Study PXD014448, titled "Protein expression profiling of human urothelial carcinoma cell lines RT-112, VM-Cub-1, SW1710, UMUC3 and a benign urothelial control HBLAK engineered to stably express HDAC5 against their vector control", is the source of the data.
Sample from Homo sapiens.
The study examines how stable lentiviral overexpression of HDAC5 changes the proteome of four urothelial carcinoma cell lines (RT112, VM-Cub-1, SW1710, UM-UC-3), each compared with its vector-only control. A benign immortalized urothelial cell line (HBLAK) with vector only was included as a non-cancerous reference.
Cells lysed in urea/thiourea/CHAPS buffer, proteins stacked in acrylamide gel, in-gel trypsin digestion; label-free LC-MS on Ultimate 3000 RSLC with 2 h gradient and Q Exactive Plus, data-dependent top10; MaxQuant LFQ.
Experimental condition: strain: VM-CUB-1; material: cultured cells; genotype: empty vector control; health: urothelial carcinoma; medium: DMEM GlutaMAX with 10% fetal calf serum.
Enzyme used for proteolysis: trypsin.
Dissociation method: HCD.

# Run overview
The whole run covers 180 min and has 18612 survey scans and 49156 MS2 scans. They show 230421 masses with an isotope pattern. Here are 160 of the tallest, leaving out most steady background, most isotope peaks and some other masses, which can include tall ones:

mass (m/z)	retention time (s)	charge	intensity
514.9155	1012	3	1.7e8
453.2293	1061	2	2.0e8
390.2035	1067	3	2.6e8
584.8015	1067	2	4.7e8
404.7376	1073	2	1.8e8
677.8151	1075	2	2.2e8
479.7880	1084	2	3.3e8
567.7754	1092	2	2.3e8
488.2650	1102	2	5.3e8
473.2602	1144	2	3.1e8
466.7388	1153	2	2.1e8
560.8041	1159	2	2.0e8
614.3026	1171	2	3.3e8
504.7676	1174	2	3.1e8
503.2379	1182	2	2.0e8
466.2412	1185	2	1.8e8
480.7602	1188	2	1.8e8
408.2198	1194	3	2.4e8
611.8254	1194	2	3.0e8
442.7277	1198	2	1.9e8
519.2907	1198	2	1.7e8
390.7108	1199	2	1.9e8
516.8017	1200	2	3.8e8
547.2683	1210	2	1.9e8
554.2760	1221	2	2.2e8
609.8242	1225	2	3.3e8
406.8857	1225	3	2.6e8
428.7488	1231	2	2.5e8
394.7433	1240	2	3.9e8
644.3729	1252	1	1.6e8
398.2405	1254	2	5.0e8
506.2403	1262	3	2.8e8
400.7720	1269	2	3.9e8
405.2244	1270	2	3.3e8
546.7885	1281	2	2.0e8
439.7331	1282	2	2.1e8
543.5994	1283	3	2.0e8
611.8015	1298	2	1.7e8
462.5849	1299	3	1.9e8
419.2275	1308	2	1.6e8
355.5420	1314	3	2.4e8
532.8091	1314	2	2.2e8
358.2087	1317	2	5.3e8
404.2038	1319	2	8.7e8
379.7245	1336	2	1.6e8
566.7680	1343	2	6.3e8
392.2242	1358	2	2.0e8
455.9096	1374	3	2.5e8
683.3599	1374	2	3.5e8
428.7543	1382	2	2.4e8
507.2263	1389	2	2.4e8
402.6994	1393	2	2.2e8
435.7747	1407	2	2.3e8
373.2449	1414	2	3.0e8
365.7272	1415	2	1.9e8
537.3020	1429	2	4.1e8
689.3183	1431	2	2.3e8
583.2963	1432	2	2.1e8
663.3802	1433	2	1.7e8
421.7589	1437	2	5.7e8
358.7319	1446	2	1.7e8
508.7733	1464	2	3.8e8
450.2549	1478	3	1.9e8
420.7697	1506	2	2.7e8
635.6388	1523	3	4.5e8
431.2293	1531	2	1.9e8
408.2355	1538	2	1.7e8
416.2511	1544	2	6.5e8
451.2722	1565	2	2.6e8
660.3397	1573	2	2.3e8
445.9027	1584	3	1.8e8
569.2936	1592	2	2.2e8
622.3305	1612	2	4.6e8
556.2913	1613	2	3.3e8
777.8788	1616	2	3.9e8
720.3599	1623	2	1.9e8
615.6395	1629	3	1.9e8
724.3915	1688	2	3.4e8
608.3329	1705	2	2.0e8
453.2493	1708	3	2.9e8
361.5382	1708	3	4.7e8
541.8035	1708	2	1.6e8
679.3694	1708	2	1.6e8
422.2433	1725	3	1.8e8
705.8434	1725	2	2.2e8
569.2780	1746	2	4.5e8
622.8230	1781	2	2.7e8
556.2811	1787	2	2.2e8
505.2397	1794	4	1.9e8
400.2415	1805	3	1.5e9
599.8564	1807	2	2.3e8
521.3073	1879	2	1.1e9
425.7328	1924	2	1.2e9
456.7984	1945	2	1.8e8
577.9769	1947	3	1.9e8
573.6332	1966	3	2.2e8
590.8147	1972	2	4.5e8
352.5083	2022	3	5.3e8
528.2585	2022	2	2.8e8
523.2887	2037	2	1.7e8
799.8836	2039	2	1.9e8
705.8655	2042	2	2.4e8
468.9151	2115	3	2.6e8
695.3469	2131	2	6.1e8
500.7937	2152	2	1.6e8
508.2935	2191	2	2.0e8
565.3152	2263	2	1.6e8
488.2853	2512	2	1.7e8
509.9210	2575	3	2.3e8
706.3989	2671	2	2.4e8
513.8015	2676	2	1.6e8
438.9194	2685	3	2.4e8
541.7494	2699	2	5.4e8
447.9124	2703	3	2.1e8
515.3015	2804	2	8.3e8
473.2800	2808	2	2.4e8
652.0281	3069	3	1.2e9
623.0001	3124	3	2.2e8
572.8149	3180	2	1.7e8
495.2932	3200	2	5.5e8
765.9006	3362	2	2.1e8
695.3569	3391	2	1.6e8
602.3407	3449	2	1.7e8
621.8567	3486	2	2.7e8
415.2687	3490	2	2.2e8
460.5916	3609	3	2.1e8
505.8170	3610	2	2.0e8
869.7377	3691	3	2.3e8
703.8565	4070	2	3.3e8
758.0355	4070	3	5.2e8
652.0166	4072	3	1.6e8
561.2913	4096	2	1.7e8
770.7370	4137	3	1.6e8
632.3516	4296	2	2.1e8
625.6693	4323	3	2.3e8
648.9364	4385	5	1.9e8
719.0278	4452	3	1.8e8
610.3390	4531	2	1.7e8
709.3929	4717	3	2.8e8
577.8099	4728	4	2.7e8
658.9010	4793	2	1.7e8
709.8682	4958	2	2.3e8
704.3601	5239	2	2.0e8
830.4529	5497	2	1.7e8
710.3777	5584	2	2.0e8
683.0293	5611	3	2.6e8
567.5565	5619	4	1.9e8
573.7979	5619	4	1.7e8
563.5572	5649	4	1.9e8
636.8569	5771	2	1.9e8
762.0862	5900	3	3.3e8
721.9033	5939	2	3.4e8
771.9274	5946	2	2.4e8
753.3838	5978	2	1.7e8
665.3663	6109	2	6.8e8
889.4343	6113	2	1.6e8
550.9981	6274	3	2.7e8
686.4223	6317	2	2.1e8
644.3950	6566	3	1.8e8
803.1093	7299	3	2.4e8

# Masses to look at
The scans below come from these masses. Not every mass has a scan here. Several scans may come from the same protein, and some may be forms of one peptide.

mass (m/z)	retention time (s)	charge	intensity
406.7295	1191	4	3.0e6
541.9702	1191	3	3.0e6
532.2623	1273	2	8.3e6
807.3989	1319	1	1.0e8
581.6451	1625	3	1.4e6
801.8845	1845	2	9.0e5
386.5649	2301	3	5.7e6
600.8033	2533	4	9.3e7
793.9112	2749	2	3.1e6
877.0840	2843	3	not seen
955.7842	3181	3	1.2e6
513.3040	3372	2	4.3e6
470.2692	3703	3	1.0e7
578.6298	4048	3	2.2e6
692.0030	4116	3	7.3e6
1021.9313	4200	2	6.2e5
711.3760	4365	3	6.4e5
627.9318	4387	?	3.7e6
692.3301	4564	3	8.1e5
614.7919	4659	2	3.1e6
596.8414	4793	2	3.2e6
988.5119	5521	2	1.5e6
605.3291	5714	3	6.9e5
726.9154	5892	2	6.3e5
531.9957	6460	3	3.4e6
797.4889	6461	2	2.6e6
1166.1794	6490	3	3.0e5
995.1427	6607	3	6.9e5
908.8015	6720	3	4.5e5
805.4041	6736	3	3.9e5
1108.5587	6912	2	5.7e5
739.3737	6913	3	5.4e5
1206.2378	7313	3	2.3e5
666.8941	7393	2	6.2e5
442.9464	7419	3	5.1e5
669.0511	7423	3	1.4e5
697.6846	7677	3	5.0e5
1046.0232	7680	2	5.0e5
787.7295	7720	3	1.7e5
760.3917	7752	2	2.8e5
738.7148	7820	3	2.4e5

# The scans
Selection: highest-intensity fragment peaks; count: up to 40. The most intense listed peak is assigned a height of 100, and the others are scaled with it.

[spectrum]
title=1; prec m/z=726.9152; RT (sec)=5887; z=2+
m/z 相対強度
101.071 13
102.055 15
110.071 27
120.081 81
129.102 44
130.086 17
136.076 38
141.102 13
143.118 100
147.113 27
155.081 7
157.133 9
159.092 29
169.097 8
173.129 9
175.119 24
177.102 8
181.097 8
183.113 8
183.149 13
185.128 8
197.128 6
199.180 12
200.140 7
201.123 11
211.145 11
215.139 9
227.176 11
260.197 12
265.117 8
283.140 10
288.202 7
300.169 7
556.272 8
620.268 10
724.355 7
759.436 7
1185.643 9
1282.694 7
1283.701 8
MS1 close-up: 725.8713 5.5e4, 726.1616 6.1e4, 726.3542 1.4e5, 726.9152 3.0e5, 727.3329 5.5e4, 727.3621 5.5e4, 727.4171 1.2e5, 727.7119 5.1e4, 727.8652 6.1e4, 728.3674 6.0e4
Peak annotations: 143.118 -> a1, 129.102 -> y1-H2O, 159.092 -> imm(W), 147.113 -> y1, 130.086 -> y1-NH3, 102.055 -> imm(E), 101.071 -> imm(Q), 260.197 -> y2, 283.140 -> internal-PAN, 1185.643 -> y10, 1283.701 -> y11 iso1, 1282.694 -> y11, 759.436 -> y6
Interpretation: (+57.02)-IPANQLAELWLK (40%)
From: Myoferlin (MYOF, Q9NZM1), if the peptide is right

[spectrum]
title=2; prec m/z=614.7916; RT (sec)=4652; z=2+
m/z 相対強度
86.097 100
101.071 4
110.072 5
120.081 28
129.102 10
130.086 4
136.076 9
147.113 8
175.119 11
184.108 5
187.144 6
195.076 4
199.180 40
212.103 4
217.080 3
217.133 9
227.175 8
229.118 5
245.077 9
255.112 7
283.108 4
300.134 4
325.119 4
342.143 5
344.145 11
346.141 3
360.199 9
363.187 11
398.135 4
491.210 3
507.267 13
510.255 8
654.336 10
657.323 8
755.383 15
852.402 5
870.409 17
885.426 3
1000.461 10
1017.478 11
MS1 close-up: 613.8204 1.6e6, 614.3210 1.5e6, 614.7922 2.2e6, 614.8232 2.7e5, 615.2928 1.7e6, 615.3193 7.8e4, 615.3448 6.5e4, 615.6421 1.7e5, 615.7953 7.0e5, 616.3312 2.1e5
Peak annotations: 120.081 -> imm(F), 870.409 -> y7, 755.383 -> y6, 507.267 -> y4, 175.119 -> y1, 1017.478 -> y8, 654.336 -> y5, 360.199 -> y3, 184.108 -> a2, 852.402 -> y7-H2O, 342.143 -> b3-NH3, 195.076 -> b2-NH3, 101.071 -> imm(Q), 212.103 -> b2
Interpretation: NPFDTFFGQR (99%)
From: DnaJ homolog subfamily B member 1 (DNAJB1, P25685)
Further peaks fit a co-eluting peptide: LLDEVFFSEK/2 at m/z 613.82, with 147.113 -> y1, 227.175 -> b2, 363.187 -> y3, 510.255 -> y4, 657.323 -> y5, 1000.461 -> y8

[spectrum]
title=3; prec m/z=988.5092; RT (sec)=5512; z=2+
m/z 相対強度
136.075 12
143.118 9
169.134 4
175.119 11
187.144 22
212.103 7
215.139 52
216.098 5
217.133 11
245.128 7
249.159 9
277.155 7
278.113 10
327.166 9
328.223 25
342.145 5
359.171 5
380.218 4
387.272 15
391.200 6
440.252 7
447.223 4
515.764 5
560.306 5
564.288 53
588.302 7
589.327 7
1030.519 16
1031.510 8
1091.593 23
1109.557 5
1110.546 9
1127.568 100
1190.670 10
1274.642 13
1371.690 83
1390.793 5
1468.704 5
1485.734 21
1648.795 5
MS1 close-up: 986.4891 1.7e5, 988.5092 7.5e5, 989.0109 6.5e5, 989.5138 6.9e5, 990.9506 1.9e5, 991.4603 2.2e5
Peak annotations: 1127.568 -> y10, 1371.690 -> y12, 564.288 -> y10²⁺, 215.139 -> b2, 328.223 -> b3, 187.144 -> a2, 1485.734 -> y13, 1030.519 -> y9, 387.272 -> y3, 1274.642 -> y11, 136.075 -> imm(Y), 175.119 -> y1, 217.133 -> internal-PF-CO, 278.113 -> internal-YN, 249.159 -> internal-LY-CO, 1110.546 -> y10-NH3, 588.302 -> b5-NH3, 589.327 -> y5, 212.103 -> internal-NP, 245.128 -> internal-PF, 277.155 -> internal-LY, 391.200 -> internal-LYN, 1109.557 -> y10-H2O, 1468.704 -> y13-NH3, 515.764 -> y9²⁺, 1648.795 -> y14, 359.171 -> internal-NPF, 216.098 -> internal-TN
Interpretation: TLLYNPFPPTNESDVIR (99%)
From: U3 small nucleolar RNA-associated protein 4 homolog (UTP4, Q969X6)

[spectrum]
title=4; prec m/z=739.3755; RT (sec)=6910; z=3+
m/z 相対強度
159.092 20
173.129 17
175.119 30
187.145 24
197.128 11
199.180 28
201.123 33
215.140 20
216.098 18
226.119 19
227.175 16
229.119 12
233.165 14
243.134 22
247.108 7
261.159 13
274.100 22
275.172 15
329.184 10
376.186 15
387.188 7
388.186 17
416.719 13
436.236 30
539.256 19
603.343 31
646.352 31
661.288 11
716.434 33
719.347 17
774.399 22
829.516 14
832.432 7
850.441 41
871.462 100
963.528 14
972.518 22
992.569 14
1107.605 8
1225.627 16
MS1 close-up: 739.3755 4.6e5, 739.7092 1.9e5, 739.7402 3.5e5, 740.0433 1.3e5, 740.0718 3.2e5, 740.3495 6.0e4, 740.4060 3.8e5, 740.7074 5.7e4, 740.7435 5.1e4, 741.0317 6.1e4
Peak annotations: 871.462 -> y8, 646.352 -> y6, 436.236 -> y8²⁺, 175.119 -> y1, 972.518 -> y9, 388.186 -> b3, 661.288 -> b6, 387.188 -> internal-LSGE, 247.108 -> a2
Interpretation: (-17.03)-QYLSGELEVELTPQGTLAER (90%)
From: Succinyl-CoA:3-ketoacid coenzyme A transferase 1, mitochondrial (OXCT1, P55809)

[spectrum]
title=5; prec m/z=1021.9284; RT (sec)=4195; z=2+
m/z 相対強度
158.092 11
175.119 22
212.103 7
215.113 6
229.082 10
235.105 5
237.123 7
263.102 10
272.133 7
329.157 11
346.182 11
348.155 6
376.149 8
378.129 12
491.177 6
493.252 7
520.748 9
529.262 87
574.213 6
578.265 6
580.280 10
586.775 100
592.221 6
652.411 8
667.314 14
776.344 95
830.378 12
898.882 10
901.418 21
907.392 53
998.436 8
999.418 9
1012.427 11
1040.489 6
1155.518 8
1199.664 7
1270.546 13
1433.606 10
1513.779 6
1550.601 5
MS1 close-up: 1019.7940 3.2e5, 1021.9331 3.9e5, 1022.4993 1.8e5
Peak annotations: 586.775 -> y11²⁺, 776.344 -> y14²⁺, 529.262 -> y10²⁺, 907.392 -> y16²⁺, 175.119 -> y1, 901.418 -> y9, 667.314 -> y7, 1270.546 -> y12-NH3, 378.129 -> internal-DFD, 830.378 -> y8, 158.092 -> y1-NH3, 329.157 -> y4-NH3, 346.182 -> y4, 580.280 -> y6, 1433.606 -> y13-NH3, 263.102 -> internal-DF, 898.882 -> y16-NH3²⁺, 520.748 -> y10-NH3²⁺, 1155.518 -> y11-NH3, 272.133 -> y3-NH3, 493.252 -> y5, 1040.489 -> y10-NH3, 215.113 -> y2-NH3, 578.265 -> y11-NH3²⁺, 235.105 -> internal-AY, 1550.601 -> b13
Interpretation: (+43.01)-ADFDTYDDRAYSSFGGGR (85%)
From: Eukaryotic translation initiation factor 4H (EIF4H, Q15056)

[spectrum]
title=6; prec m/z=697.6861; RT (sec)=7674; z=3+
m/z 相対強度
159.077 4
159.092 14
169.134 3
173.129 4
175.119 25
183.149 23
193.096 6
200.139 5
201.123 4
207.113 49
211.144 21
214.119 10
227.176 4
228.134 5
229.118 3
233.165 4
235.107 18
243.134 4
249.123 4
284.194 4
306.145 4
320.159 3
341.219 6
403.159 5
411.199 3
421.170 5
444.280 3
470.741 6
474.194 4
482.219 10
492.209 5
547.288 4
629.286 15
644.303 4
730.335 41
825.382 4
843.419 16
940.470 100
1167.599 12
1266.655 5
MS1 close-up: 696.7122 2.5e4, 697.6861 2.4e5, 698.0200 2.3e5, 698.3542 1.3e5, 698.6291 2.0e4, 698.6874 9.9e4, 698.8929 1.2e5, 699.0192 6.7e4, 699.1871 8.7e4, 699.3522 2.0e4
Peak annotations: 940.470 -> y7, 207.113 -> a2, 730.335 -> y5, 175.119 -> y1, 183.149 -> internal-LP-CO, 211.144 -> internal-LP, 235.107 -> b2, 843.419 -> y6, 629.286 -> y4, 1167.599 -> y9, 482.219 -> y3, 214.119 -> internal-VN, 470.741 -> y7²⁺, 200.139 -> internal-NL-CO, 1266.655 -> y10, 421.170 -> b4, 228.134 -> internal-NL, 403.159 -> b4-H2O, 492.209 -> b5, 306.145 -> b3, 474.194 -> b5-H2O, 249.123 -> internal-TF, 644.303 -> b7-H2O, 825.382 -> b8, 320.159 -> internal-GYV
Interpretation: SFADALGYVNLPLTFFC(+57.02)R (99%)
From: SH3 domain-binding protein 4 (SH3BP4, Q9P0V3)

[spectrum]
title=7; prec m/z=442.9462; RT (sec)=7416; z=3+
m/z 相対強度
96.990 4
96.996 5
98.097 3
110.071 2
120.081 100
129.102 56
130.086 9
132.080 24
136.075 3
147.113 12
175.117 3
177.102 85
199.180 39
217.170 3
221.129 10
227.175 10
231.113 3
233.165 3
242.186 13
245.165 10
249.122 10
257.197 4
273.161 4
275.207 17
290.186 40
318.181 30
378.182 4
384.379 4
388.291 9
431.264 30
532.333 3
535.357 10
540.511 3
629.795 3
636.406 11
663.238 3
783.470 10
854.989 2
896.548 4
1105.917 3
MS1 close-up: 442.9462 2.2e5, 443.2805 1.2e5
Peak annotations: 120.081 -> imm(F), 177.102 -> a1, 129.102 -> y1-H2O, 290.186 -> a2, 199.180 -> internal-LL-CO, 318.181 -> b2, 431.264 -> b3, 275.207 -> y2, 242.186 -> internal-LK, 147.113 -> y1, 636.406 -> y5, 783.470 -> y6, 227.175 -> internal-LL, 221.129 -> internal-FT-CO, 535.357 -> y4, 249.122 -> internal-FT, 130.086 -> y1-NH3, 388.291 -> y3, 257.197 -> y2-H2O, 231.113 -> internal-FT-H2O
Interpretation: (+57.02)-FLLLFTFLKK (70%)
From: ATP-dependent RNA helicase DDX18 (DDX18, Q9NVP1), if the peptide is right

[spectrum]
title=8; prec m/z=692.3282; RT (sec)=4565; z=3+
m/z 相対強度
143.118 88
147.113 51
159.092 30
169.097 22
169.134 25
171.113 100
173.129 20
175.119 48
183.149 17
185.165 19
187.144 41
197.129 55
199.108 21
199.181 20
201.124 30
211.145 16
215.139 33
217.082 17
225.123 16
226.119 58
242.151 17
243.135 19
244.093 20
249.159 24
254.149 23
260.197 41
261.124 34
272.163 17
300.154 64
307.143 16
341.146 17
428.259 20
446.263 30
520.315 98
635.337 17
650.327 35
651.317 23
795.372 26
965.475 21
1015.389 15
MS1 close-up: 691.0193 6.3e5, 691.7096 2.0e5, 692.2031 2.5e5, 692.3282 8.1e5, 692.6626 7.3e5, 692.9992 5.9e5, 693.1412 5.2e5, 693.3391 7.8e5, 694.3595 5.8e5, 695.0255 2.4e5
Peak annotations: 171.113 -> b2, 520.315 -> y4, 143.118 -> a2, 300.154 -> b3, 226.119 -> internal-QP, 147.113 -> y1, 260.197 -> y2, 261.124 -> internal-PY, 215.139 -> internal-LE-CO, 795.372 -> y6, 965.475 -> y8, 244.093 -> internal-QD, 243.135 -> internal-LE, 242.151 -> internal-LQ, 272.163 -> a3, 635.337 -> y5, 341.146 -> internal-PQD, 225.123 -> internal-LE-H2O
Interpretation: GLELQPQDNN(+0.98)GLC(+57.02)DPYIK (70%); alternatively GLELQPQDN(+0.98)NGLC(+57.02)DPYIK (10%)
Same sequence; the site is what is uncertain.
From: Myoferlin (MYOF, Q9NZM1), if the peptide is right

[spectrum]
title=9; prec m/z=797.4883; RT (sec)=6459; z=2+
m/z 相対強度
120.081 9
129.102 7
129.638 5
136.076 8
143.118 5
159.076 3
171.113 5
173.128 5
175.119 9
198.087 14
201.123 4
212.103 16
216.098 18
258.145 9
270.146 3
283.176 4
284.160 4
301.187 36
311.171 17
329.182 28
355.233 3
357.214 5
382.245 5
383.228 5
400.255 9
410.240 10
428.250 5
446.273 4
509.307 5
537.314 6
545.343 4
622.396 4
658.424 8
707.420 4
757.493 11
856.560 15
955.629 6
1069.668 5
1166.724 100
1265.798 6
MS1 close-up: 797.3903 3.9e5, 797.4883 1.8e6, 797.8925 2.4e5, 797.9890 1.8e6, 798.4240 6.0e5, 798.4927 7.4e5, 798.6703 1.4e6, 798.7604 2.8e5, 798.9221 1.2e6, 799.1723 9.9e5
Peak annotations: 1166.724 -> y11, 301.187 -> a4, 329.182 -> b4, 216.098 -> b3, 311.171 -> b4-H2O, 212.103 -> internal-PN, 856.560 -> y8, 198.087 -> b3-H2O, 757.493 -> y7, 410.240 -> b5-H2O, 258.145 -> internal-SGL, 400.255 -> a5, 175.119 -> y1, 658.424 -> y6, 1265.798 -> y12, 955.629 -> y9, 1069.668 -> y10, 357.214 -> internal-SGLV, 143.118 -> internal-GL-CO, 173.128 -> internal-TV-CO, 509.307 -> internal-PNVVV, 428.250 -> b5, 171.113 -> internal-GL, 622.396 -> internal-PNVVVL, 201.123 -> internal-TV, 545.343 -> y5, 446.273 -> y4, 159.076 -> b2
Interpretation: ASGLVPNVVVLVATVR (99%)
From: Monofunctional C1-tetrahydrofolate synthase, mitochondrial (MTHFD1L, Q6UB35)

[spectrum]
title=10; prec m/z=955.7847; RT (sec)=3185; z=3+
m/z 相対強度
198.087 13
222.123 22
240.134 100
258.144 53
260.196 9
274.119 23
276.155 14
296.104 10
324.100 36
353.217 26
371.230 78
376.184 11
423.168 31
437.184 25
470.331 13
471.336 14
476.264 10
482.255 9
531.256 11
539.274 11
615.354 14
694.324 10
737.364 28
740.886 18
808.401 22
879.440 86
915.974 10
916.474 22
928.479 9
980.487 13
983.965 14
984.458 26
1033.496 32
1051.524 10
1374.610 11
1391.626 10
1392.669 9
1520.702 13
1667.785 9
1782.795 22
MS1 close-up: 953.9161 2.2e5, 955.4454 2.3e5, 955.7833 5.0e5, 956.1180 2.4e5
Peak annotations: 240.134 -> b2-H2O, 371.230 -> b3, 258.144 -> b2, 423.168 -> internal-C(+57.02)YV, 737.364 -> y7, 353.217 -> b3-H2O, 437.184 -> internal-LC(+57.02)Y, 808.401 -> y8, 276.155 -> y2, 531.256 -> b4, 376.184 -> internal-LDF, 476.264 -> y4, 694.324 -> b5
Interpretation: EKLC(+57.02)YVALDFEQEMAMVASSSSLEK (90%)
From: POTE ankyrin domain family member J (POTEJ, P0CG39)

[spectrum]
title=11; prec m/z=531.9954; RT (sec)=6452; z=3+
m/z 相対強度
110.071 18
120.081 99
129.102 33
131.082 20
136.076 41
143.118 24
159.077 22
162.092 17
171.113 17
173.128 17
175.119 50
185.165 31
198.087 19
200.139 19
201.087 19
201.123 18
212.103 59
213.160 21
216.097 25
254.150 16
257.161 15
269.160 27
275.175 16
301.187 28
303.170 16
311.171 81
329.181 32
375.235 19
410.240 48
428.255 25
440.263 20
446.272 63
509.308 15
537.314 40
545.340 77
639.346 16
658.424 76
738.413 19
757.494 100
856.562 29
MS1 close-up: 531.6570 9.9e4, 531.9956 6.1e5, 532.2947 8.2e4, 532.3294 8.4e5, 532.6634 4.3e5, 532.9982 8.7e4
The same neutral mass as scan 9, in a different charge state and at about the same time. Recurring here: scan 9's b4, b5, y1, y4, y5, y6, y7 and y8.
Peak annotations: 757.494 -> y7, 311.171 -> b4-H2O, 545.340 -> y5, 658.424 -> y6, 446.272 -> y4, 212.103 -> internal-PN, 175.119 -> y1, 410.240 -> b5-H2O, 329.181 -> b4, 185.165 -> internal-LV-CO, 856.562 -> y8, 301.187 -> a4, 428.255 -> b5, 216.097 -> b3, 143.118 -> internal-GL-CO, 159.077 -> b2, 213.160 -> internal-LV, 131.082 -> a2, 375.235 -> y3, 198.087 -> b3-H2O, 738.413 -> b8, 201.123 -> internal-TV, 171.113 -> internal-GL, 173.128 -> internal-TV-CO, 639.346 -> b7, 257.161 -> y2-NH3, 509.308 -> internal-PNVVV
Interpretation: ASGLVPNVVVLVATVR (99%)
From: Monofunctional C1-tetrahydrofolate synthase, mitochondrial (MTHFD1L, Q6UB35)

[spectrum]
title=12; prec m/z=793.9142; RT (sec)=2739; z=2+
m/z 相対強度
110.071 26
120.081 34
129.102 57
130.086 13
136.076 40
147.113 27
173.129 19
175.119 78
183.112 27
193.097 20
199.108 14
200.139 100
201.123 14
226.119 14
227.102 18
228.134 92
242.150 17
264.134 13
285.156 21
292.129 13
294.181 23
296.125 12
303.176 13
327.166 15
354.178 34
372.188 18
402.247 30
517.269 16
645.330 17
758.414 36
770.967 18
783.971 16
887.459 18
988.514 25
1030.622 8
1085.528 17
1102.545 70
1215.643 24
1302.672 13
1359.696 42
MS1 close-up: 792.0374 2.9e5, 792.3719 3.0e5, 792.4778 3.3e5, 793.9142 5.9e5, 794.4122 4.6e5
Peak annotations: 200.139 -> a2, 228.134 -> b2, 175.119 -> y1, 1102.545 -> y9, 1359.696 -> y12, 758.414 -> y6, 354.178 -> b4-H2O, 402.247 -> y3, 183.112 -> internal-SI-H2O, 988.514 -> y8, 1215.643 -> y10, 285.156 -> b3, 173.129 -> internal-SI-CO, 887.459 -> y7, 372.188 -> b4, 645.330 -> y5, 242.150 -> internal-LQ, 1085.528 -> y9-NH3, 517.269 -> y4, 201.123 -> internal-SI, 303.176 -> y2, 1302.672 -> y11
Interpretation: NLGSINTELQDVQR (99%)
From: Vesicle-trafficking protein SEC22b (SEC22B, O75396)

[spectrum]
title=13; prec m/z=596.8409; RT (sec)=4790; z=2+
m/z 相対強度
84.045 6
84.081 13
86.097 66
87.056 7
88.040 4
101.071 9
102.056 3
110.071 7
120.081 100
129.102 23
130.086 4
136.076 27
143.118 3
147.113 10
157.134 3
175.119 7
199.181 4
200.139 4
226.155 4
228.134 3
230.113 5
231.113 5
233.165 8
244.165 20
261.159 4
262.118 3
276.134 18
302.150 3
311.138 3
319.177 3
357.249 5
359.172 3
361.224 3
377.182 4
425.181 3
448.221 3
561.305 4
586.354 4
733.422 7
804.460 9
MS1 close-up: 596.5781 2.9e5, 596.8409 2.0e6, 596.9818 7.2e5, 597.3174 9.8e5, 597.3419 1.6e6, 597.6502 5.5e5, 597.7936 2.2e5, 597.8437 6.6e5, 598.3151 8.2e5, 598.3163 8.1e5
Peak annotations: 120.081 -> imm(F), 86.097 -> imm(L/I), 129.102 -> y1-H2O, 244.165 -> y2, 276.134 -> b3, 84.081 -> imm(K-NH3), 147.113 -> y1, 804.460 -> y7, 101.071 -> a2, 233.165 -> internal-FL-CO, 733.422 -> y6, 84.045 -> imm(Q-NH3), 357.249 -> y3, 230.113 -> internal-TQ, 130.086 -> y1-NH3, 586.354 -> y5, 226.155 -> y2-H2O, 261.159 -> internal-FL, 377.182 -> internal-FTQ, 448.221 -> internal-AFTQ, 359.172 -> internal-FTQ-H2O
Interpretation: AGFLAFTQLPK (99%)
From: DnaJ homolog subfamily C member 13 (DNAJC13, O75165)

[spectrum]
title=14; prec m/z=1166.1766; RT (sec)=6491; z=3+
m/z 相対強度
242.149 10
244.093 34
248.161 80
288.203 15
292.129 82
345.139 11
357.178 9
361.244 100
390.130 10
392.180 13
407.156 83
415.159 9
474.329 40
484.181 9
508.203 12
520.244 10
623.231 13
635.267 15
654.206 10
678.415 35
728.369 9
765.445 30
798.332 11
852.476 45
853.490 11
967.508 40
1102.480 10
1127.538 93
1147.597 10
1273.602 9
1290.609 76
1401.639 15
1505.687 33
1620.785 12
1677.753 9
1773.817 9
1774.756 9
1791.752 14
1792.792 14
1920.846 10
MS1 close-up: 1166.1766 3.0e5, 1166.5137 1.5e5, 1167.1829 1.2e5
Peak annotations: 361.244 -> y3, 1127.538 -> y10, 407.156 -> internal-YQD, 292.129 -> internal-YQ, 248.161 -> y2, 1290.609 -> y11, 852.476 -> y8, 967.508 -> y9, 474.329 -> y4, 678.415 -> y6, 244.093 -> internal-QD, 1505.687 -> y13, 765.445 -> y7, 1401.639 -> y12-NH3, 635.267 -> b5, 1792.792 -> y16, 392.180 -> b3, 508.203 -> internal-QDYT, 798.332 -> b6, 345.139 -> internal-TQD, 242.149 -> internal-IQ, 520.244 -> b4, 1920.846 -> y17, 1774.756 -> y16-H2O, 1677.753 -> y15, 1273.602 -> y11-NH3, 357.178 -> internal-IQD
Interpretation: DIYQDYTQDSFSIQDGN(+0.98)SQYC(+57.02)DSSGFILTK (70%); alternatively DIYQDYTQDSFSIQDGNSQYC(+57.02)DSSGFILTK selected as M+1 (20%)
The 1 Da shift has two readings: isotope or deamidation.
From: NF-kappa-B-repressing factor (NKRF, O15226)

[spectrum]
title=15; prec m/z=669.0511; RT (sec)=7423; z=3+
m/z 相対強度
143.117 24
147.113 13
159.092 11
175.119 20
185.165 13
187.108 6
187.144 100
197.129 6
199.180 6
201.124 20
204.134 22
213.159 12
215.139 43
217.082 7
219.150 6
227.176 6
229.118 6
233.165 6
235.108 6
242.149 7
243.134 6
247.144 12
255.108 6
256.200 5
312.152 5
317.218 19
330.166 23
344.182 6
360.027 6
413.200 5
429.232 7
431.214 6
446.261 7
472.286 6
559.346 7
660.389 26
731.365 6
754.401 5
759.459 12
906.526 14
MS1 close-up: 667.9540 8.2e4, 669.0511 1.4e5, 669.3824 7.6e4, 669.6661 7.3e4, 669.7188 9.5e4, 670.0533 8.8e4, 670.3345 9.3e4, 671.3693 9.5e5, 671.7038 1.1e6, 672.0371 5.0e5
Peak annotations: 187.144 -> a2, 215.139 -> b2, 660.389 -> y6, 330.166 -> internal-ITD, 204.134 -> y2, 201.124 -> internal-VT, 317.218 -> y3, 906.526 -> y8, 147.113 -> y1, 185.165 -> internal-IV-CO, 759.459 -> y7, 247.144 -> internal-FV, 213.159 -> internal-IV, 429.232 -> y4-NH3, 217.082 -> internal-TD, 446.261 -> y4, 559.346 -> y5, 431.214 -> b4, 197.129 -> b2-H2O, 229.118 -> internal-DI, 344.182 -> internal-TLE, 243.134 -> internal-LE, 219.150 -> internal-FV-CO, 187.108 -> y2-NH3, 413.200 -> b4-H2O
Interpretation: TITDIVLNGTAFVTLEIGK (90%)
From: 2,4-dienoyl-CoA reductase [(3E)-enoyl-CoA-producing], mitochondrial (DECR1, Q16698)

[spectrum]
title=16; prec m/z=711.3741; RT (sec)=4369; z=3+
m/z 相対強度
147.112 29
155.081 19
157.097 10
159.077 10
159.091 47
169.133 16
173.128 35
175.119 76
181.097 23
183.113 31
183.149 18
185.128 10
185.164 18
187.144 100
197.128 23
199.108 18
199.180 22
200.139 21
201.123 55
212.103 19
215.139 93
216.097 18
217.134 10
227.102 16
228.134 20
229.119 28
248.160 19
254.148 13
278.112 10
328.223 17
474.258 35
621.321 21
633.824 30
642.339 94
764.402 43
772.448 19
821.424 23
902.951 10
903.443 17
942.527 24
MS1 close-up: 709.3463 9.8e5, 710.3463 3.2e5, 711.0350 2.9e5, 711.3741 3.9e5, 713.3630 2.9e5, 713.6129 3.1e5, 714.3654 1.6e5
Compared with scan 3, this peptide measures about 156.10 Da heavier. Shared peaks include that scan's b2, b3 and y1. Shifted by that mass, divided by the ion's charge: that scan's y10²⁺ to 642.339 (y11²⁺ here).
Peak annotations: 187.144 -> a2, 642.339 -> y11²⁺, 215.139 -> b2, 175.119 -> y1, 764.402 -> y13²⁺, 633.824 -> y11-NH3²⁺, 197.128 -> b2-H2O, 181.097 -> internal-PT-H2O, 821.424 -> y14²⁺, 212.103 -> internal-NP, 199.108 -> internal-PT, 216.097 -> internal-TN, 328.223 -> b3, 278.112 -> internal-YN, 902.951 -> y15²⁺
Interpretation: TLLYNPFPPTNESDVIRR (90%)
From: U3 small nucleolar RNA-associated protein 4 homolog (UTP4, Q969X6)

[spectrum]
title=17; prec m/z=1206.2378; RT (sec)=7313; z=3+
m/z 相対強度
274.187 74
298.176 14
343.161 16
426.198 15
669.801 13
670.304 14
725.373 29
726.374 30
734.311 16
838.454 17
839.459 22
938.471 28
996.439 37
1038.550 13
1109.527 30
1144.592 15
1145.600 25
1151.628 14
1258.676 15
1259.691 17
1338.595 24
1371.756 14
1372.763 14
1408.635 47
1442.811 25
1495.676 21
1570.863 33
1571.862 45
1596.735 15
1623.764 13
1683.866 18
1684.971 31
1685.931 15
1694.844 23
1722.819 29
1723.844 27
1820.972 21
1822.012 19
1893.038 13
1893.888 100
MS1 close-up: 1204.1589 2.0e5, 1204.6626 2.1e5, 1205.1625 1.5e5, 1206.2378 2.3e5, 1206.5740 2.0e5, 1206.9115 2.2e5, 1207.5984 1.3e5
Peak annotations: 1893.888 -> y16, 1408.635 -> y11, 996.439 -> b8, 1109.527 -> b9, 1722.819 -> b15, 938.471 -> y7, 1338.595 -> b11, 1694.844 -> a15, 1495.676 -> y12, 734.311 -> b6, 343.161 -> internal-IND, 298.176 -> internal-PIS, 670.304 -> b11²⁺ iso1, 1623.764 -> b14, 669.801 -> b11²⁺
Interpretation: EGREFDYVINDLTAVPISTSPEEDSTWEFLR selected as M+1 (85%)
From: Spermine synthase (SMS, P52788)

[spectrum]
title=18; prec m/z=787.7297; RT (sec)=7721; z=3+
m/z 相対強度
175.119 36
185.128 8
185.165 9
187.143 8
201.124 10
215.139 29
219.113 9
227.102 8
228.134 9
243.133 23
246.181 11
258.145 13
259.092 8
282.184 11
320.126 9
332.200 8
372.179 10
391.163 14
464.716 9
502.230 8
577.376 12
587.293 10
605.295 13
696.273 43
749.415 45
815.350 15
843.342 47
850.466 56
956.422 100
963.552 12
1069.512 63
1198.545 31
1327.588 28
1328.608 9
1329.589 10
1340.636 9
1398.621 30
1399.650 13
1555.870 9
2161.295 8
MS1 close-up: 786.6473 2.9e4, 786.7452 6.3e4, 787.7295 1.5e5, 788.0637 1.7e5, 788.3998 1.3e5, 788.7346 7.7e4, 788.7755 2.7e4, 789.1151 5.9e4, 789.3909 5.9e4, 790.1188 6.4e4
Peak annotations: 956.422 -> b8, 1069.512 -> b9, 850.466 -> y8, 843.342 -> b7, 749.415 -> y7, 696.273 -> b6, 1198.545 -> b10, 1398.621 -> b12, 215.139 -> internal-IT, 1327.588 -> b11, 243.133 -> internal-LE, 815.350 -> a7, 391.163 -> b3, 963.552 -> y9, 577.376 -> y5, 246.181 -> y2, 372.179 -> internal-LEE, 320.126 -> internal-GDF, 219.113 -> internal-FA, 259.092 -> internal-EE, 187.143 -> internal-IT-CO, 185.128 -> internal-AI
Interpretation: EFNGQ(-17.03)HFILEEAITGDFALVK (60%); alternatively EFN(-17.03)GQHFILEEAITGDFALVK (10%)
Same sequence; the site is what is uncertain.
From: Succinyl-CoA:3-ketoacid coenzyme A transferase 1, mitochondrial (OXCT1, P55809), if the peptide is right

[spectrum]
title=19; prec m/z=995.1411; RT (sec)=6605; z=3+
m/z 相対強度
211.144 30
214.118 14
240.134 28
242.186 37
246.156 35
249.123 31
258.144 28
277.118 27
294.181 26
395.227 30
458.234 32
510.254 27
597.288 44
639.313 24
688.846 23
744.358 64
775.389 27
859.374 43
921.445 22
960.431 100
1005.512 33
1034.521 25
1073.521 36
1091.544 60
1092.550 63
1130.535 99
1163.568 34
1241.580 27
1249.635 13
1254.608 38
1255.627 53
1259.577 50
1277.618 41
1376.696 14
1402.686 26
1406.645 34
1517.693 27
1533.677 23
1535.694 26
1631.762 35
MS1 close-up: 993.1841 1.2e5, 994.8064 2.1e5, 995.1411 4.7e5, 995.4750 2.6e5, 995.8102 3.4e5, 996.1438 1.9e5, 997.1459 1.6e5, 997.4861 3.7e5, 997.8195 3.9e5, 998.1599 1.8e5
Peak annotations: 960.431 -> y8, 1130.535 -> y10, 744.358 -> y6, 1259.577 -> y11, 597.288 -> y5, 859.374 -> y7, 1277.618 -> b10, 242.186 -> b2, 1073.521 -> y9, 1406.645 -> y12, 1163.568 -> b9, 249.123 -> internal-TF, 395.227 -> y3, 277.118 -> internal-EF, 775.389 -> b6-NH3, 1517.693 -> y13-H2O, 510.254 -> y4, 1241.580 -> y11-H2O, 294.181 -> y2, 1535.694 -> y13, 1034.521 -> b8, 639.313 -> b10²⁺, 688.846 -> b11²⁺, 921.445 -> b7, 1376.696 -> b11, 214.118 -> internal-NV
Interpretation: LKIYNC(+57.02)ELENVAEFEGLTDFSDTFK selected as M+1 (99%)
From: Myoferlin (MYOF, Q9NZM1)

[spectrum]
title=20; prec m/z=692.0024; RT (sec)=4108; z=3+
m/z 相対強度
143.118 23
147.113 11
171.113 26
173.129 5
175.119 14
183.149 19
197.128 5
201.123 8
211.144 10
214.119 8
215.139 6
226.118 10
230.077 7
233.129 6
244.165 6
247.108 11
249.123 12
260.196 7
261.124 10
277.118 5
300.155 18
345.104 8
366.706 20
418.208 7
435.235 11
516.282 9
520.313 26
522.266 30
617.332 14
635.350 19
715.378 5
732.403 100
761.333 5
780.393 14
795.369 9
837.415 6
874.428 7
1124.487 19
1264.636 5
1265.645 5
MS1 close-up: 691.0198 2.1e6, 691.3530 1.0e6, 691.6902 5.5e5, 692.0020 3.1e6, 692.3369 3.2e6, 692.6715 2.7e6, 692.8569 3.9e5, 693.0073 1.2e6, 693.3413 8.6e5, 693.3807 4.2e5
Peak annotations: 520.313 -> y4, 171.113 -> b2, 143.118 -> a2, 300.155 -> b3, 617.332 -> y5-H2O, 147.113 -> y1, 795.369 -> y6, 260.196 -> y2
Interpretation: GLELQPQDNNGLC(+57.02)DPYIK (90%)
From: Myoferlin (MYOF, Q9NZM1)

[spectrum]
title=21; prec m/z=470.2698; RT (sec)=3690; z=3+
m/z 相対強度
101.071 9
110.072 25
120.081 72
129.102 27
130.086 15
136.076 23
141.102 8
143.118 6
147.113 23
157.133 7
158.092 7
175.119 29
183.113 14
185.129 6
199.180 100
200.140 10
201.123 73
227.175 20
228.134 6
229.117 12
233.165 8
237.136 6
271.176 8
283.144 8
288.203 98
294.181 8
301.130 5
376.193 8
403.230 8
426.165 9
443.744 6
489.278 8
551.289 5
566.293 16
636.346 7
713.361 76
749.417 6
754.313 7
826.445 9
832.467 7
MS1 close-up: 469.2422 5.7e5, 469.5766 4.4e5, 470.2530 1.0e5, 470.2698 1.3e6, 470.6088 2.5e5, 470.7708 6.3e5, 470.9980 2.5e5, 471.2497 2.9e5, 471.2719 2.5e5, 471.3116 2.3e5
Peak annotations: 120.081 -> imm(F), 175.119 -> y1, 110.072 -> imm(H), 200.140 -> a2, 489.278 -> y4, 376.193 -> y3, 158.092 -> y1-NH3, 636.346 -> y5, 832.467 -> y7, 228.134 -> b2
Interpretation: NIVHLPVFLNSR (90%)
From: Kinase D-interacting substrate of 220 kDa (KIDINS220, Q9ULH0)

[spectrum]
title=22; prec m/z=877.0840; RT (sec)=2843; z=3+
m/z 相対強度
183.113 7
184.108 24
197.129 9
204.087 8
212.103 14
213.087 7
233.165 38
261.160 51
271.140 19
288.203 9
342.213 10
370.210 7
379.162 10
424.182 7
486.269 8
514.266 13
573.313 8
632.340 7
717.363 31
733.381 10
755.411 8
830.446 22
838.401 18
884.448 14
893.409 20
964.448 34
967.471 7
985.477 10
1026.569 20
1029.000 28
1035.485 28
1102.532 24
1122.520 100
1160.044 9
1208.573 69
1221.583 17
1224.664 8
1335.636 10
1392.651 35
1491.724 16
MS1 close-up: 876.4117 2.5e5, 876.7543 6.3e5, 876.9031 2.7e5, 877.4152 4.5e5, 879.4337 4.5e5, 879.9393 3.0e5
Peak annotations: nothing assigned
Interpretation: no peptide assigned

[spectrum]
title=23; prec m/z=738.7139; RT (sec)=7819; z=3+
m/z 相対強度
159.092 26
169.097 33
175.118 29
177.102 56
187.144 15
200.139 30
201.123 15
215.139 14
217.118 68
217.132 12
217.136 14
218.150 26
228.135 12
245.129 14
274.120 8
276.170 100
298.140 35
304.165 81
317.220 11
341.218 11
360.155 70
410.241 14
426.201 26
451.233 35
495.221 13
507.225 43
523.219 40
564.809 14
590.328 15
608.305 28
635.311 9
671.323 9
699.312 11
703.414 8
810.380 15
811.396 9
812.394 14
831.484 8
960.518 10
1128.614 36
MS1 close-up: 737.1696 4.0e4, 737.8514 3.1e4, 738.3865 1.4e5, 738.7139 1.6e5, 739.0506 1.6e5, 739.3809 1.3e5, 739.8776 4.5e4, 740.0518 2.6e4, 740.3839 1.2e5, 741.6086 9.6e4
Peak annotations: 276.170 -> a2, 304.165 -> b2, 360.155 -> internal-PFD, 177.102 -> a1, 507.225 -> internal-FPFD, 523.219 -> internal-PFDY, 1128.614 -> y10, 298.140 -> internal-PAE, 451.233 -> b3, 169.097 -> internal-PA, 200.139 -> y2-H2O, 218.150 -> y2, 426.201 -> internal-PAEQ, 201.123 -> y2-NH3, 810.380 -> b6, 590.328 -> y5, 564.809 -> y10²⁺, 245.129 -> internal-FP, 217.132 -> internal-FP-CO, 699.312 -> internal-PAEQLC(+57.02), 317.220 -> y3, 960.518 -> y8, 703.414 -> y6, 274.120 -> internal-LC(+57.02), 831.484 -> y7
Interpretation: (+57.02)-FVFPFDYLPAEQLC(+57.02)IVAK (75%)
From: Myoferlin (MYOF, Q9NZM1), if the peptide is right

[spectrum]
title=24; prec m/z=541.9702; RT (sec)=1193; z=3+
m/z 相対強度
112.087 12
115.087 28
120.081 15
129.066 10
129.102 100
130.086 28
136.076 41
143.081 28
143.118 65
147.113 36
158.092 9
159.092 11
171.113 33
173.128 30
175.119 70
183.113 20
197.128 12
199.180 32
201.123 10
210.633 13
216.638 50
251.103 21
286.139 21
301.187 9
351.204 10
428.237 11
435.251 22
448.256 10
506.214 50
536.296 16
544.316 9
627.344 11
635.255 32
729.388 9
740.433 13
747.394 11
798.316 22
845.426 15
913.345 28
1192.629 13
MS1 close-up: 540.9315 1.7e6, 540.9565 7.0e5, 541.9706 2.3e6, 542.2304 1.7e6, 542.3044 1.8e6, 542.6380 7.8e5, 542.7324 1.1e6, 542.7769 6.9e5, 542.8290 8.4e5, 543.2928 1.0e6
Peak annotations: 175.119 -> y1, 216.638 -> y3²⁺, 199.180 -> a2, 536.296 -> parent-NH3³⁺, 740.433 -> b6, 1192.629 -> b10, 112.087 -> imm(R-NH3), 428.237 -> y10³⁺, 747.394 -> y12-NH3²⁺, 627.344 -> b5, 158.092 -> y1-NH3
Interpretation: LIDREIISHDTRR (90%)
From: NADH-cytochrome b5 reductase 3 (CYB5R3, P00387)

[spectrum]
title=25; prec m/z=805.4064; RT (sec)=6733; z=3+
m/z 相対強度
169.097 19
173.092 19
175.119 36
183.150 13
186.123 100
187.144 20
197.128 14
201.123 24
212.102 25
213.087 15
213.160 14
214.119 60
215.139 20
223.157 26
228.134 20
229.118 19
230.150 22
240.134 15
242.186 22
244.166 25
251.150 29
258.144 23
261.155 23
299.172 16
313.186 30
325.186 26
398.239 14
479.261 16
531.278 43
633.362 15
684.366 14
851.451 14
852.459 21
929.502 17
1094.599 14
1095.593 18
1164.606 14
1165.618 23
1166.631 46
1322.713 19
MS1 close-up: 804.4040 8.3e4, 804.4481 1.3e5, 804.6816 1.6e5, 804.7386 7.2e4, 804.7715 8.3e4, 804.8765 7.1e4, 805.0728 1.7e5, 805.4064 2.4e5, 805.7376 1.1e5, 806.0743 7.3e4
Peak annotations: 186.123 -> a2, 214.119 -> b2, 531.278 -> y9-NH3²⁺, 313.186 -> b3, 261.155 -> y2, 852.459 -> y7 iso1, 479.261 -> y4, 240.134 -> y4²⁺, 851.451 -> y7
Interpretation: NVVFIDMGHSAYQVLVC(+57.02)AFNK selected as M+2 (50%)
From: Heat shock 70 kDa protein 4L (HSPA4L, O95757), if the peptide is right

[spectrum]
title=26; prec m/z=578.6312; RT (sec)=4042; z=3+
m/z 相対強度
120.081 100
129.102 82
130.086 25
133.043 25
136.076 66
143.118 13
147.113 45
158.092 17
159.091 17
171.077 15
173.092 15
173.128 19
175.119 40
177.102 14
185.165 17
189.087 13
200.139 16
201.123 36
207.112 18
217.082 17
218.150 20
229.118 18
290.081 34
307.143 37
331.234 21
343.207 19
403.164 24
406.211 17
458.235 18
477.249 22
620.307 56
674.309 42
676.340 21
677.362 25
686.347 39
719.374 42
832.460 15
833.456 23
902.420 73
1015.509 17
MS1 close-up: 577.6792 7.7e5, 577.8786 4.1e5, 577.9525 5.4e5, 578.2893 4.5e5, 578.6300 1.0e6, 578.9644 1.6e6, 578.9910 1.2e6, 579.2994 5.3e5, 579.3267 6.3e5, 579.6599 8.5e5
Peak annotations: 129.102 -> y1-H2O, 902.420 -> b8, 620.307 -> y5, 147.113 -> y1, 719.374 -> y6, 674.309 -> b6, 201.123 -> y2-NH3, 133.043 -> imm(C(cam)), 130.086 -> y1-NH3, 403.164 -> internal-C(+57.02)EL, 331.234 -> y3, 218.150 -> y2, 458.235 -> internal-TRAE, 217.082 -> b2, 1015.509 -> b9, 200.139 -> y2-H2O, 832.460 -> y7, 189.087 -> a2
Interpretation: TDTRAEIDLVC(+57.02)ELAK (99%)
From: Monofunctional C1-tetrahydrofolate synthase, mitochondrial (MTHFD1L, Q6UB35)
Further peaks fit a co-eluting peptide: SKFGANAILGVSLAVC(+57.02)K/3 at m/z 578.99, with 307.143 -> y2, 406.211 -> y3, 477.249 -> y4, 676.340 -> b7, 677.362 -> y6, 833.456 -> y8

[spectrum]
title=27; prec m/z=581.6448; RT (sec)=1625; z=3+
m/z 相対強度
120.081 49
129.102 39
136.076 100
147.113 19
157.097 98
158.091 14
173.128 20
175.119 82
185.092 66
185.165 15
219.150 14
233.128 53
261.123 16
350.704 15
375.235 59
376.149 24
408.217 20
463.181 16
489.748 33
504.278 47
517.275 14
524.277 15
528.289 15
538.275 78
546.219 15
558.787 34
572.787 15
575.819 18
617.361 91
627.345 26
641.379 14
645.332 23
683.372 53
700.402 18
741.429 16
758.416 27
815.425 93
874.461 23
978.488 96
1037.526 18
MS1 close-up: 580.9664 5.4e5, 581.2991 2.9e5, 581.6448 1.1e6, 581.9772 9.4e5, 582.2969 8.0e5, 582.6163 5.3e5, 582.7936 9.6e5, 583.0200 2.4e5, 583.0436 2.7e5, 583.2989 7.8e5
Compared with scan 12, this peptide measures about 156.10 Da heavier. The peaks in common include that scan's y1, y4, y5 and y6. Moved by the same mass: scan 12's b4 to 528.289 (b5 here).
Peak annotations: 175.119 -> y1, 758.416 -> y6, 645.332 -> y5, 528.289 -> b5, 158.091 -> y1-NH3, 517.275 -> y4, 641.379 -> b6
Interpretation: RNLGSINTELQDVQR (90%)
From: Vesicle-trafficking protein SEC22b (SEC22B, O75396)

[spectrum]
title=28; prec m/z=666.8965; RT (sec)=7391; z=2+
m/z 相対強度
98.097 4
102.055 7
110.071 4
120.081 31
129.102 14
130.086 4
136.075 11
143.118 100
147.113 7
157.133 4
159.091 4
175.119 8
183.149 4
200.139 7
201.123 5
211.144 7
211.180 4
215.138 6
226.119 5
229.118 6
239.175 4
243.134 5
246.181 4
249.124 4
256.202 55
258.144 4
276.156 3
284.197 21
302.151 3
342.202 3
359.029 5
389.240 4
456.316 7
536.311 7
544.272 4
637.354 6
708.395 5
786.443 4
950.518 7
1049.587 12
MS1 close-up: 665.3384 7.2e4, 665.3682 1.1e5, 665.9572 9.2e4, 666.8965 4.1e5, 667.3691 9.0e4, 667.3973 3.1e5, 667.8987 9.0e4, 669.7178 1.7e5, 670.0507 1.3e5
Peak annotations: 143.118 -> a1, 256.202 -> a2, 120.081 -> imm(F), 284.197 -> b2, 129.102 -> y1-H2O, 1049.587 -> y9, 536.311 -> y4, 950.518 -> y8, 147.113 -> y1, 102.055 -> imm(E), 229.118 -> internal-VE, 215.138 -> internal-EL-CO, 637.354 -> y5, 708.395 -> y6, 201.123 -> internal-VE-CO, 243.134 -> internal-EL, 249.124 -> internal-TF, 389.240 -> y3, 258.144 -> y2-H2O, 130.086 -> y1-NH3, 276.156 -> y2, 342.202 -> internal-LVE
Interpretation: (+57.02)-ILVELATFLEK (70%)
From: Myoferlin (MYOF, Q9NZM1), if the peptide is right

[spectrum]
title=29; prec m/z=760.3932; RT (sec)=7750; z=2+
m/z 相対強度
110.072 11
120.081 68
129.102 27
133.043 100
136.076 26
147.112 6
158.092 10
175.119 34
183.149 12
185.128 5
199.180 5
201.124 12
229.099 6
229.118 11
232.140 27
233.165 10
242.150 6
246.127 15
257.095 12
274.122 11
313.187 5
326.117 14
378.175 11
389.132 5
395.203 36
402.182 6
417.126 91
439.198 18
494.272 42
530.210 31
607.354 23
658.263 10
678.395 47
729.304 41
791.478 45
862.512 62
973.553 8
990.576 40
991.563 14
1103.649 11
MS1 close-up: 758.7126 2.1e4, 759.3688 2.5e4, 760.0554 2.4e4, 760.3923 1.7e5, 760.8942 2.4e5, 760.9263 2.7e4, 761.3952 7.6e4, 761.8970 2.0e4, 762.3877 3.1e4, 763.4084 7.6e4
Peak annotations: 133.043 -> imm(C(cam)), 417.126 -> b3, 862.512 -> y8, 678.395 -> y6, 791.478 -> y7, 494.272 -> y4, 729.304 -> b6, 990.576 -> y9, 395.203 -> y3, 175.119 -> y1, 530.210 -> b4, 232.140 -> y2, 136.076 -> imm(Y), 607.354 -> y5, 246.127 -> internal-LC(+57.02)-CO, 257.095 -> b2, 1103.649 -> y10, 274.122 -> internal-LC(+57.02), 378.175 -> y3-NH3, 658.263 -> b5, 158.092 -> y1-NH3, 973.553 -> y9-NH3, 242.150 -> internal-LQ, 229.099 -> a2, 402.182 -> internal-C(+57.02)LQ, 185.128 -> internal-AL, 389.132 -> a3, 313.187 -> internal-LQA
Interpretation: C(+39.99)LC(+57.02)LQALAIVYGR (75%)
From: DnaJ homolog subfamily C member 13 (DNAJC13, O75165), if the peptide is right

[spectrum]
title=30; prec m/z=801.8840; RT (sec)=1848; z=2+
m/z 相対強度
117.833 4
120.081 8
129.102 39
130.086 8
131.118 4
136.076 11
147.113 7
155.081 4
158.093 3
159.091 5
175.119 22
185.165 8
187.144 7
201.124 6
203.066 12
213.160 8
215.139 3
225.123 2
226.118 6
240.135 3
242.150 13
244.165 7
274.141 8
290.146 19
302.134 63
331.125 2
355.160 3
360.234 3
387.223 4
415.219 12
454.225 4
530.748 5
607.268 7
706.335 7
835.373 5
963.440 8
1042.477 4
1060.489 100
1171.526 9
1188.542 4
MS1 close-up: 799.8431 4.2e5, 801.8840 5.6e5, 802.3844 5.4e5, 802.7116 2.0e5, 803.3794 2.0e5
Peak annotations: 1060.489 -> y10, 302.134 -> b3, 175.119 -> y1, 290.146 -> y2, 242.150 -> internal-LQ, 203.066 -> b2, 415.219 -> b4, 1171.526 -> y11-NH3, 185.165 -> internal-VL-CO, 274.141 -> a3, 213.160 -> internal-VL, 963.440 -> y9, 706.335 -> y6, 607.268 -> y5, 201.124 -> internal-VT, 226.118 -> internal-QP, 530.748 -> y10²⁺, 835.373 -> y7, 387.223 -> a4, 1188.542 -> y11, 1042.477 -> y10-H2O, 155.081 -> internal-PG, 454.225 -> internal-PGAEV, 158.093 -> y1-NH3, 355.160 -> internal-PGAE
Interpretation: SDVLQPGAEVTTDDR (99%)
From: Protein transport protein Sec24C (SEC24C, P53992)

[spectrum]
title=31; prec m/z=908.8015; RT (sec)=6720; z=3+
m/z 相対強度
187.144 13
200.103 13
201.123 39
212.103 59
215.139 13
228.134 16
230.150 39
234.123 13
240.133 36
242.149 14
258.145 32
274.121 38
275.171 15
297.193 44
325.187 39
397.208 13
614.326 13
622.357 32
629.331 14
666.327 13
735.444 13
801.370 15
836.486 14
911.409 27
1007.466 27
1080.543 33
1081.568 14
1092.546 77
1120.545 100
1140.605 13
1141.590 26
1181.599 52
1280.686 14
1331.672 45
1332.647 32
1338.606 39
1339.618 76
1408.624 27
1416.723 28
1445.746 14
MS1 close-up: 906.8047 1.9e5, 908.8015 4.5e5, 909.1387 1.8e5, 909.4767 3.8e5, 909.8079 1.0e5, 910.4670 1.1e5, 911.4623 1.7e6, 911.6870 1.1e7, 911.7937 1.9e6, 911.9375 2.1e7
Peak annotations: 1120.545 -> b9, 1092.546 -> a9, 212.103 -> internal-PGG, 1181.599 -> y10, 325.187 -> internal-LPGG, 274.121 -> b2, 1080.543 -> y9, 622.357 -> y5, 258.145 -> y2-NH3, 1007.466 -> b8, 228.134 -> internal-GGI, 275.171 -> y2, 1280.686 -> y11, 836.486 -> y7, 735.444 -> y6, 666.327 -> b12²⁺
Interpretation: LC(+57.02)IFDRDSLPGGIVTDETLSFIQK (90%)
From: Interleukin-1 receptor accessory protein (IL1RAP, Q9NPH3)

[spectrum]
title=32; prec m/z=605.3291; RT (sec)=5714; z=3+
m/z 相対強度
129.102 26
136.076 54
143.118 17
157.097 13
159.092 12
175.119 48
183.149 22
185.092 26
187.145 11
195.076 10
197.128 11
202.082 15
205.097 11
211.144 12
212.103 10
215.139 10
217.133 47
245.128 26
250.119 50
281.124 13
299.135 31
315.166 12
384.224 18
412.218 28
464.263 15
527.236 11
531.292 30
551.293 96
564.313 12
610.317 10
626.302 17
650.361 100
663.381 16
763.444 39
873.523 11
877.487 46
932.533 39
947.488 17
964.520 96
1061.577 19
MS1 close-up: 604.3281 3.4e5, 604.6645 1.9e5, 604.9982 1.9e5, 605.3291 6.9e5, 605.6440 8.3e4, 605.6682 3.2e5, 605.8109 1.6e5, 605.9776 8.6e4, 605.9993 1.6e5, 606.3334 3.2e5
Peak annotations: 175.119 -> y1, 626.302 -> b5, 663.381 -> y5, 564.313 -> y4, 205.097 -> b2, 873.523 -> y7, 527.236 -> b4
Interpretation: GFH(+57.02)QVPFAPIVFIER (25%); alternatively (+57.02)-GFHQVPFAPIVFIER (10%)
Same sequence; the site is what is uncertain.
From: Glutamine--tRNA ligase (QARS1, P47897), if the peptide is right

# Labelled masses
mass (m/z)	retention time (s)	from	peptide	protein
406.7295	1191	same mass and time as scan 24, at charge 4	LIDREIISHDTRR	CYB5R3
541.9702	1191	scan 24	LIDREIISHDTRR	CYB5R3
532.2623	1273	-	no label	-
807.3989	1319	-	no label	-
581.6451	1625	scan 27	RNLGSINTELQDVQR	SEC22B
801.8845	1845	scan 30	SDVLQPGAEVTTDDR	SEC24C
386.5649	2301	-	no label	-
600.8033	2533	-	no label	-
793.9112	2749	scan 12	NLGSINTELQDVQR	SEC22B
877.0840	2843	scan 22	no label	-
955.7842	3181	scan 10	EKLC(+57.02)YVALDFEQEMAMVASSSSLEK	POTEJ
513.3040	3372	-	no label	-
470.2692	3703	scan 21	NIVHLPVFLNSR	KIDINS220
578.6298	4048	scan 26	TDTRAEIDLVC(+57.02)ELAK	MTHFD1L
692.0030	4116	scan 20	GLELQPQDNNGLC(+57.02)DPYIK	MYOF
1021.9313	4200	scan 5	(+43.01)-ADFDTYDDRAYSSFGGGR	EIF4H
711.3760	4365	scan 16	TLLYNPFPPTNESDVIRR	UTP4
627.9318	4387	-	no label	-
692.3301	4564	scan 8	GLELQPQDNN(+0.98)GLC(+57.02)DPYIK (uncertain)	MYOF, if the peptide is right
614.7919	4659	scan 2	NPFDTFFGQR	DNAJB1
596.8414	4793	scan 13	AGFLAFTQLPK	DNAJC13
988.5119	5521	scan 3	TLLYNPFPPTNESDVIR	UTP4
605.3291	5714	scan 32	GFH(+57.02)QVPFAPIVFIER (only a guess)	QARS1, if the peptide is right
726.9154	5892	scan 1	(+57.02)-IPANQLAELWLK (only a guess)	MYOF, if the peptide is right
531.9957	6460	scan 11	ASGLVPNVVVLVATVR	MTHFD1L
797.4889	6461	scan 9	ASGLVPNVVVLVATVR	MTHFD1L
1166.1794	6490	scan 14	DIYQDYTQDSFSIQDGN(+0.98)SQYC(+57.02)DSSGFILTK (uncertain)	NKRF
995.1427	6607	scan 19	LKIYNC(+57.02)ELENVAEFEGLTDFSDTFK selected as M+1	MYOF
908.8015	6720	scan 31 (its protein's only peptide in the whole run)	LC(+57.02)IFDRDSLPGGIVTDETLSFIQK	IL1RAP (rests on one peptide)
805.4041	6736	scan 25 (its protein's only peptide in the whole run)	NVVFIDMGHSAYQVLVC(+57.02)AFNK selected as M+2 (uncertain)	HSPA4L, if the peptide is right (rests on one peptide)
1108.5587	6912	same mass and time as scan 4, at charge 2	(-17.03)-QYLSGELEVELTPQGTLAER	OXCT1
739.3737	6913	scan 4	(-17.03)-QYLSGELEVELTPQGTLAER	OXCT1
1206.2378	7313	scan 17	EGREFDYVINDLTAVPISTSPEEDSTWEFLR selected as M+1	SMS
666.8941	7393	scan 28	(+57.02)-ILVELATFLEK (uncertain)	MYOF, if the peptide is right
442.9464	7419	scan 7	(+57.02)-FLLLFTFLKK (uncertain)	DDX18, if the peptide is right
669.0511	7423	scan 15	TITDIVLNGTAFVTLEIGK	DECR1
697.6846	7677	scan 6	SFADALGYVNLPLTFFC(+57.02)R	SH3BP4
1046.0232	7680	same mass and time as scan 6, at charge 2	SFADALGYVNLPLTFFC(+57.02)R	SH3BP4
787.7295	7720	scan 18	EFNGQ(-17.03)HFILEEAITGDFALVK (uncertain)	OXCT1, if the peptide is right
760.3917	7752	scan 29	C(+39.99)LC(+57.02)LQALAIVYGR (uncertain)	DNAJC13, if the peptide is right
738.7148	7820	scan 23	(+57.02)-FVFPFDYLPAEQLC(+57.02)IVAK (uncertain)	MYOF, if the peptide is right

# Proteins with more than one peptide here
- Scans 3 and 16: 2 peptides of U3 small nucleolar RNA-associated protein 4 homolog (UTP4, Q969X6). These scans cover residues 618-635 of its 686 residues.
- Scans 9, 11 and 26: 2 peptides of Monofunctional C1-tetrahydrofolate synthase, mitochondrial (MTHFD1L, Q6UB35). These scans cover residues 730-745 and 804-818 of its 978 residues.
- Scans 12 and 27: 2 peptides of Vesicle-trafficking protein SEC22b (SEC22B, O75396). These scans cover residues 133-147 of its 215 residues.
- Scans 19 and 20: 2 peptides of Myoferlin (MYOF, Q9NZM1). These scans cover residues 1478-1502 and 1562-1579 of its 2061 residues. Scans 1, 8, 23 and 28 may belong here too.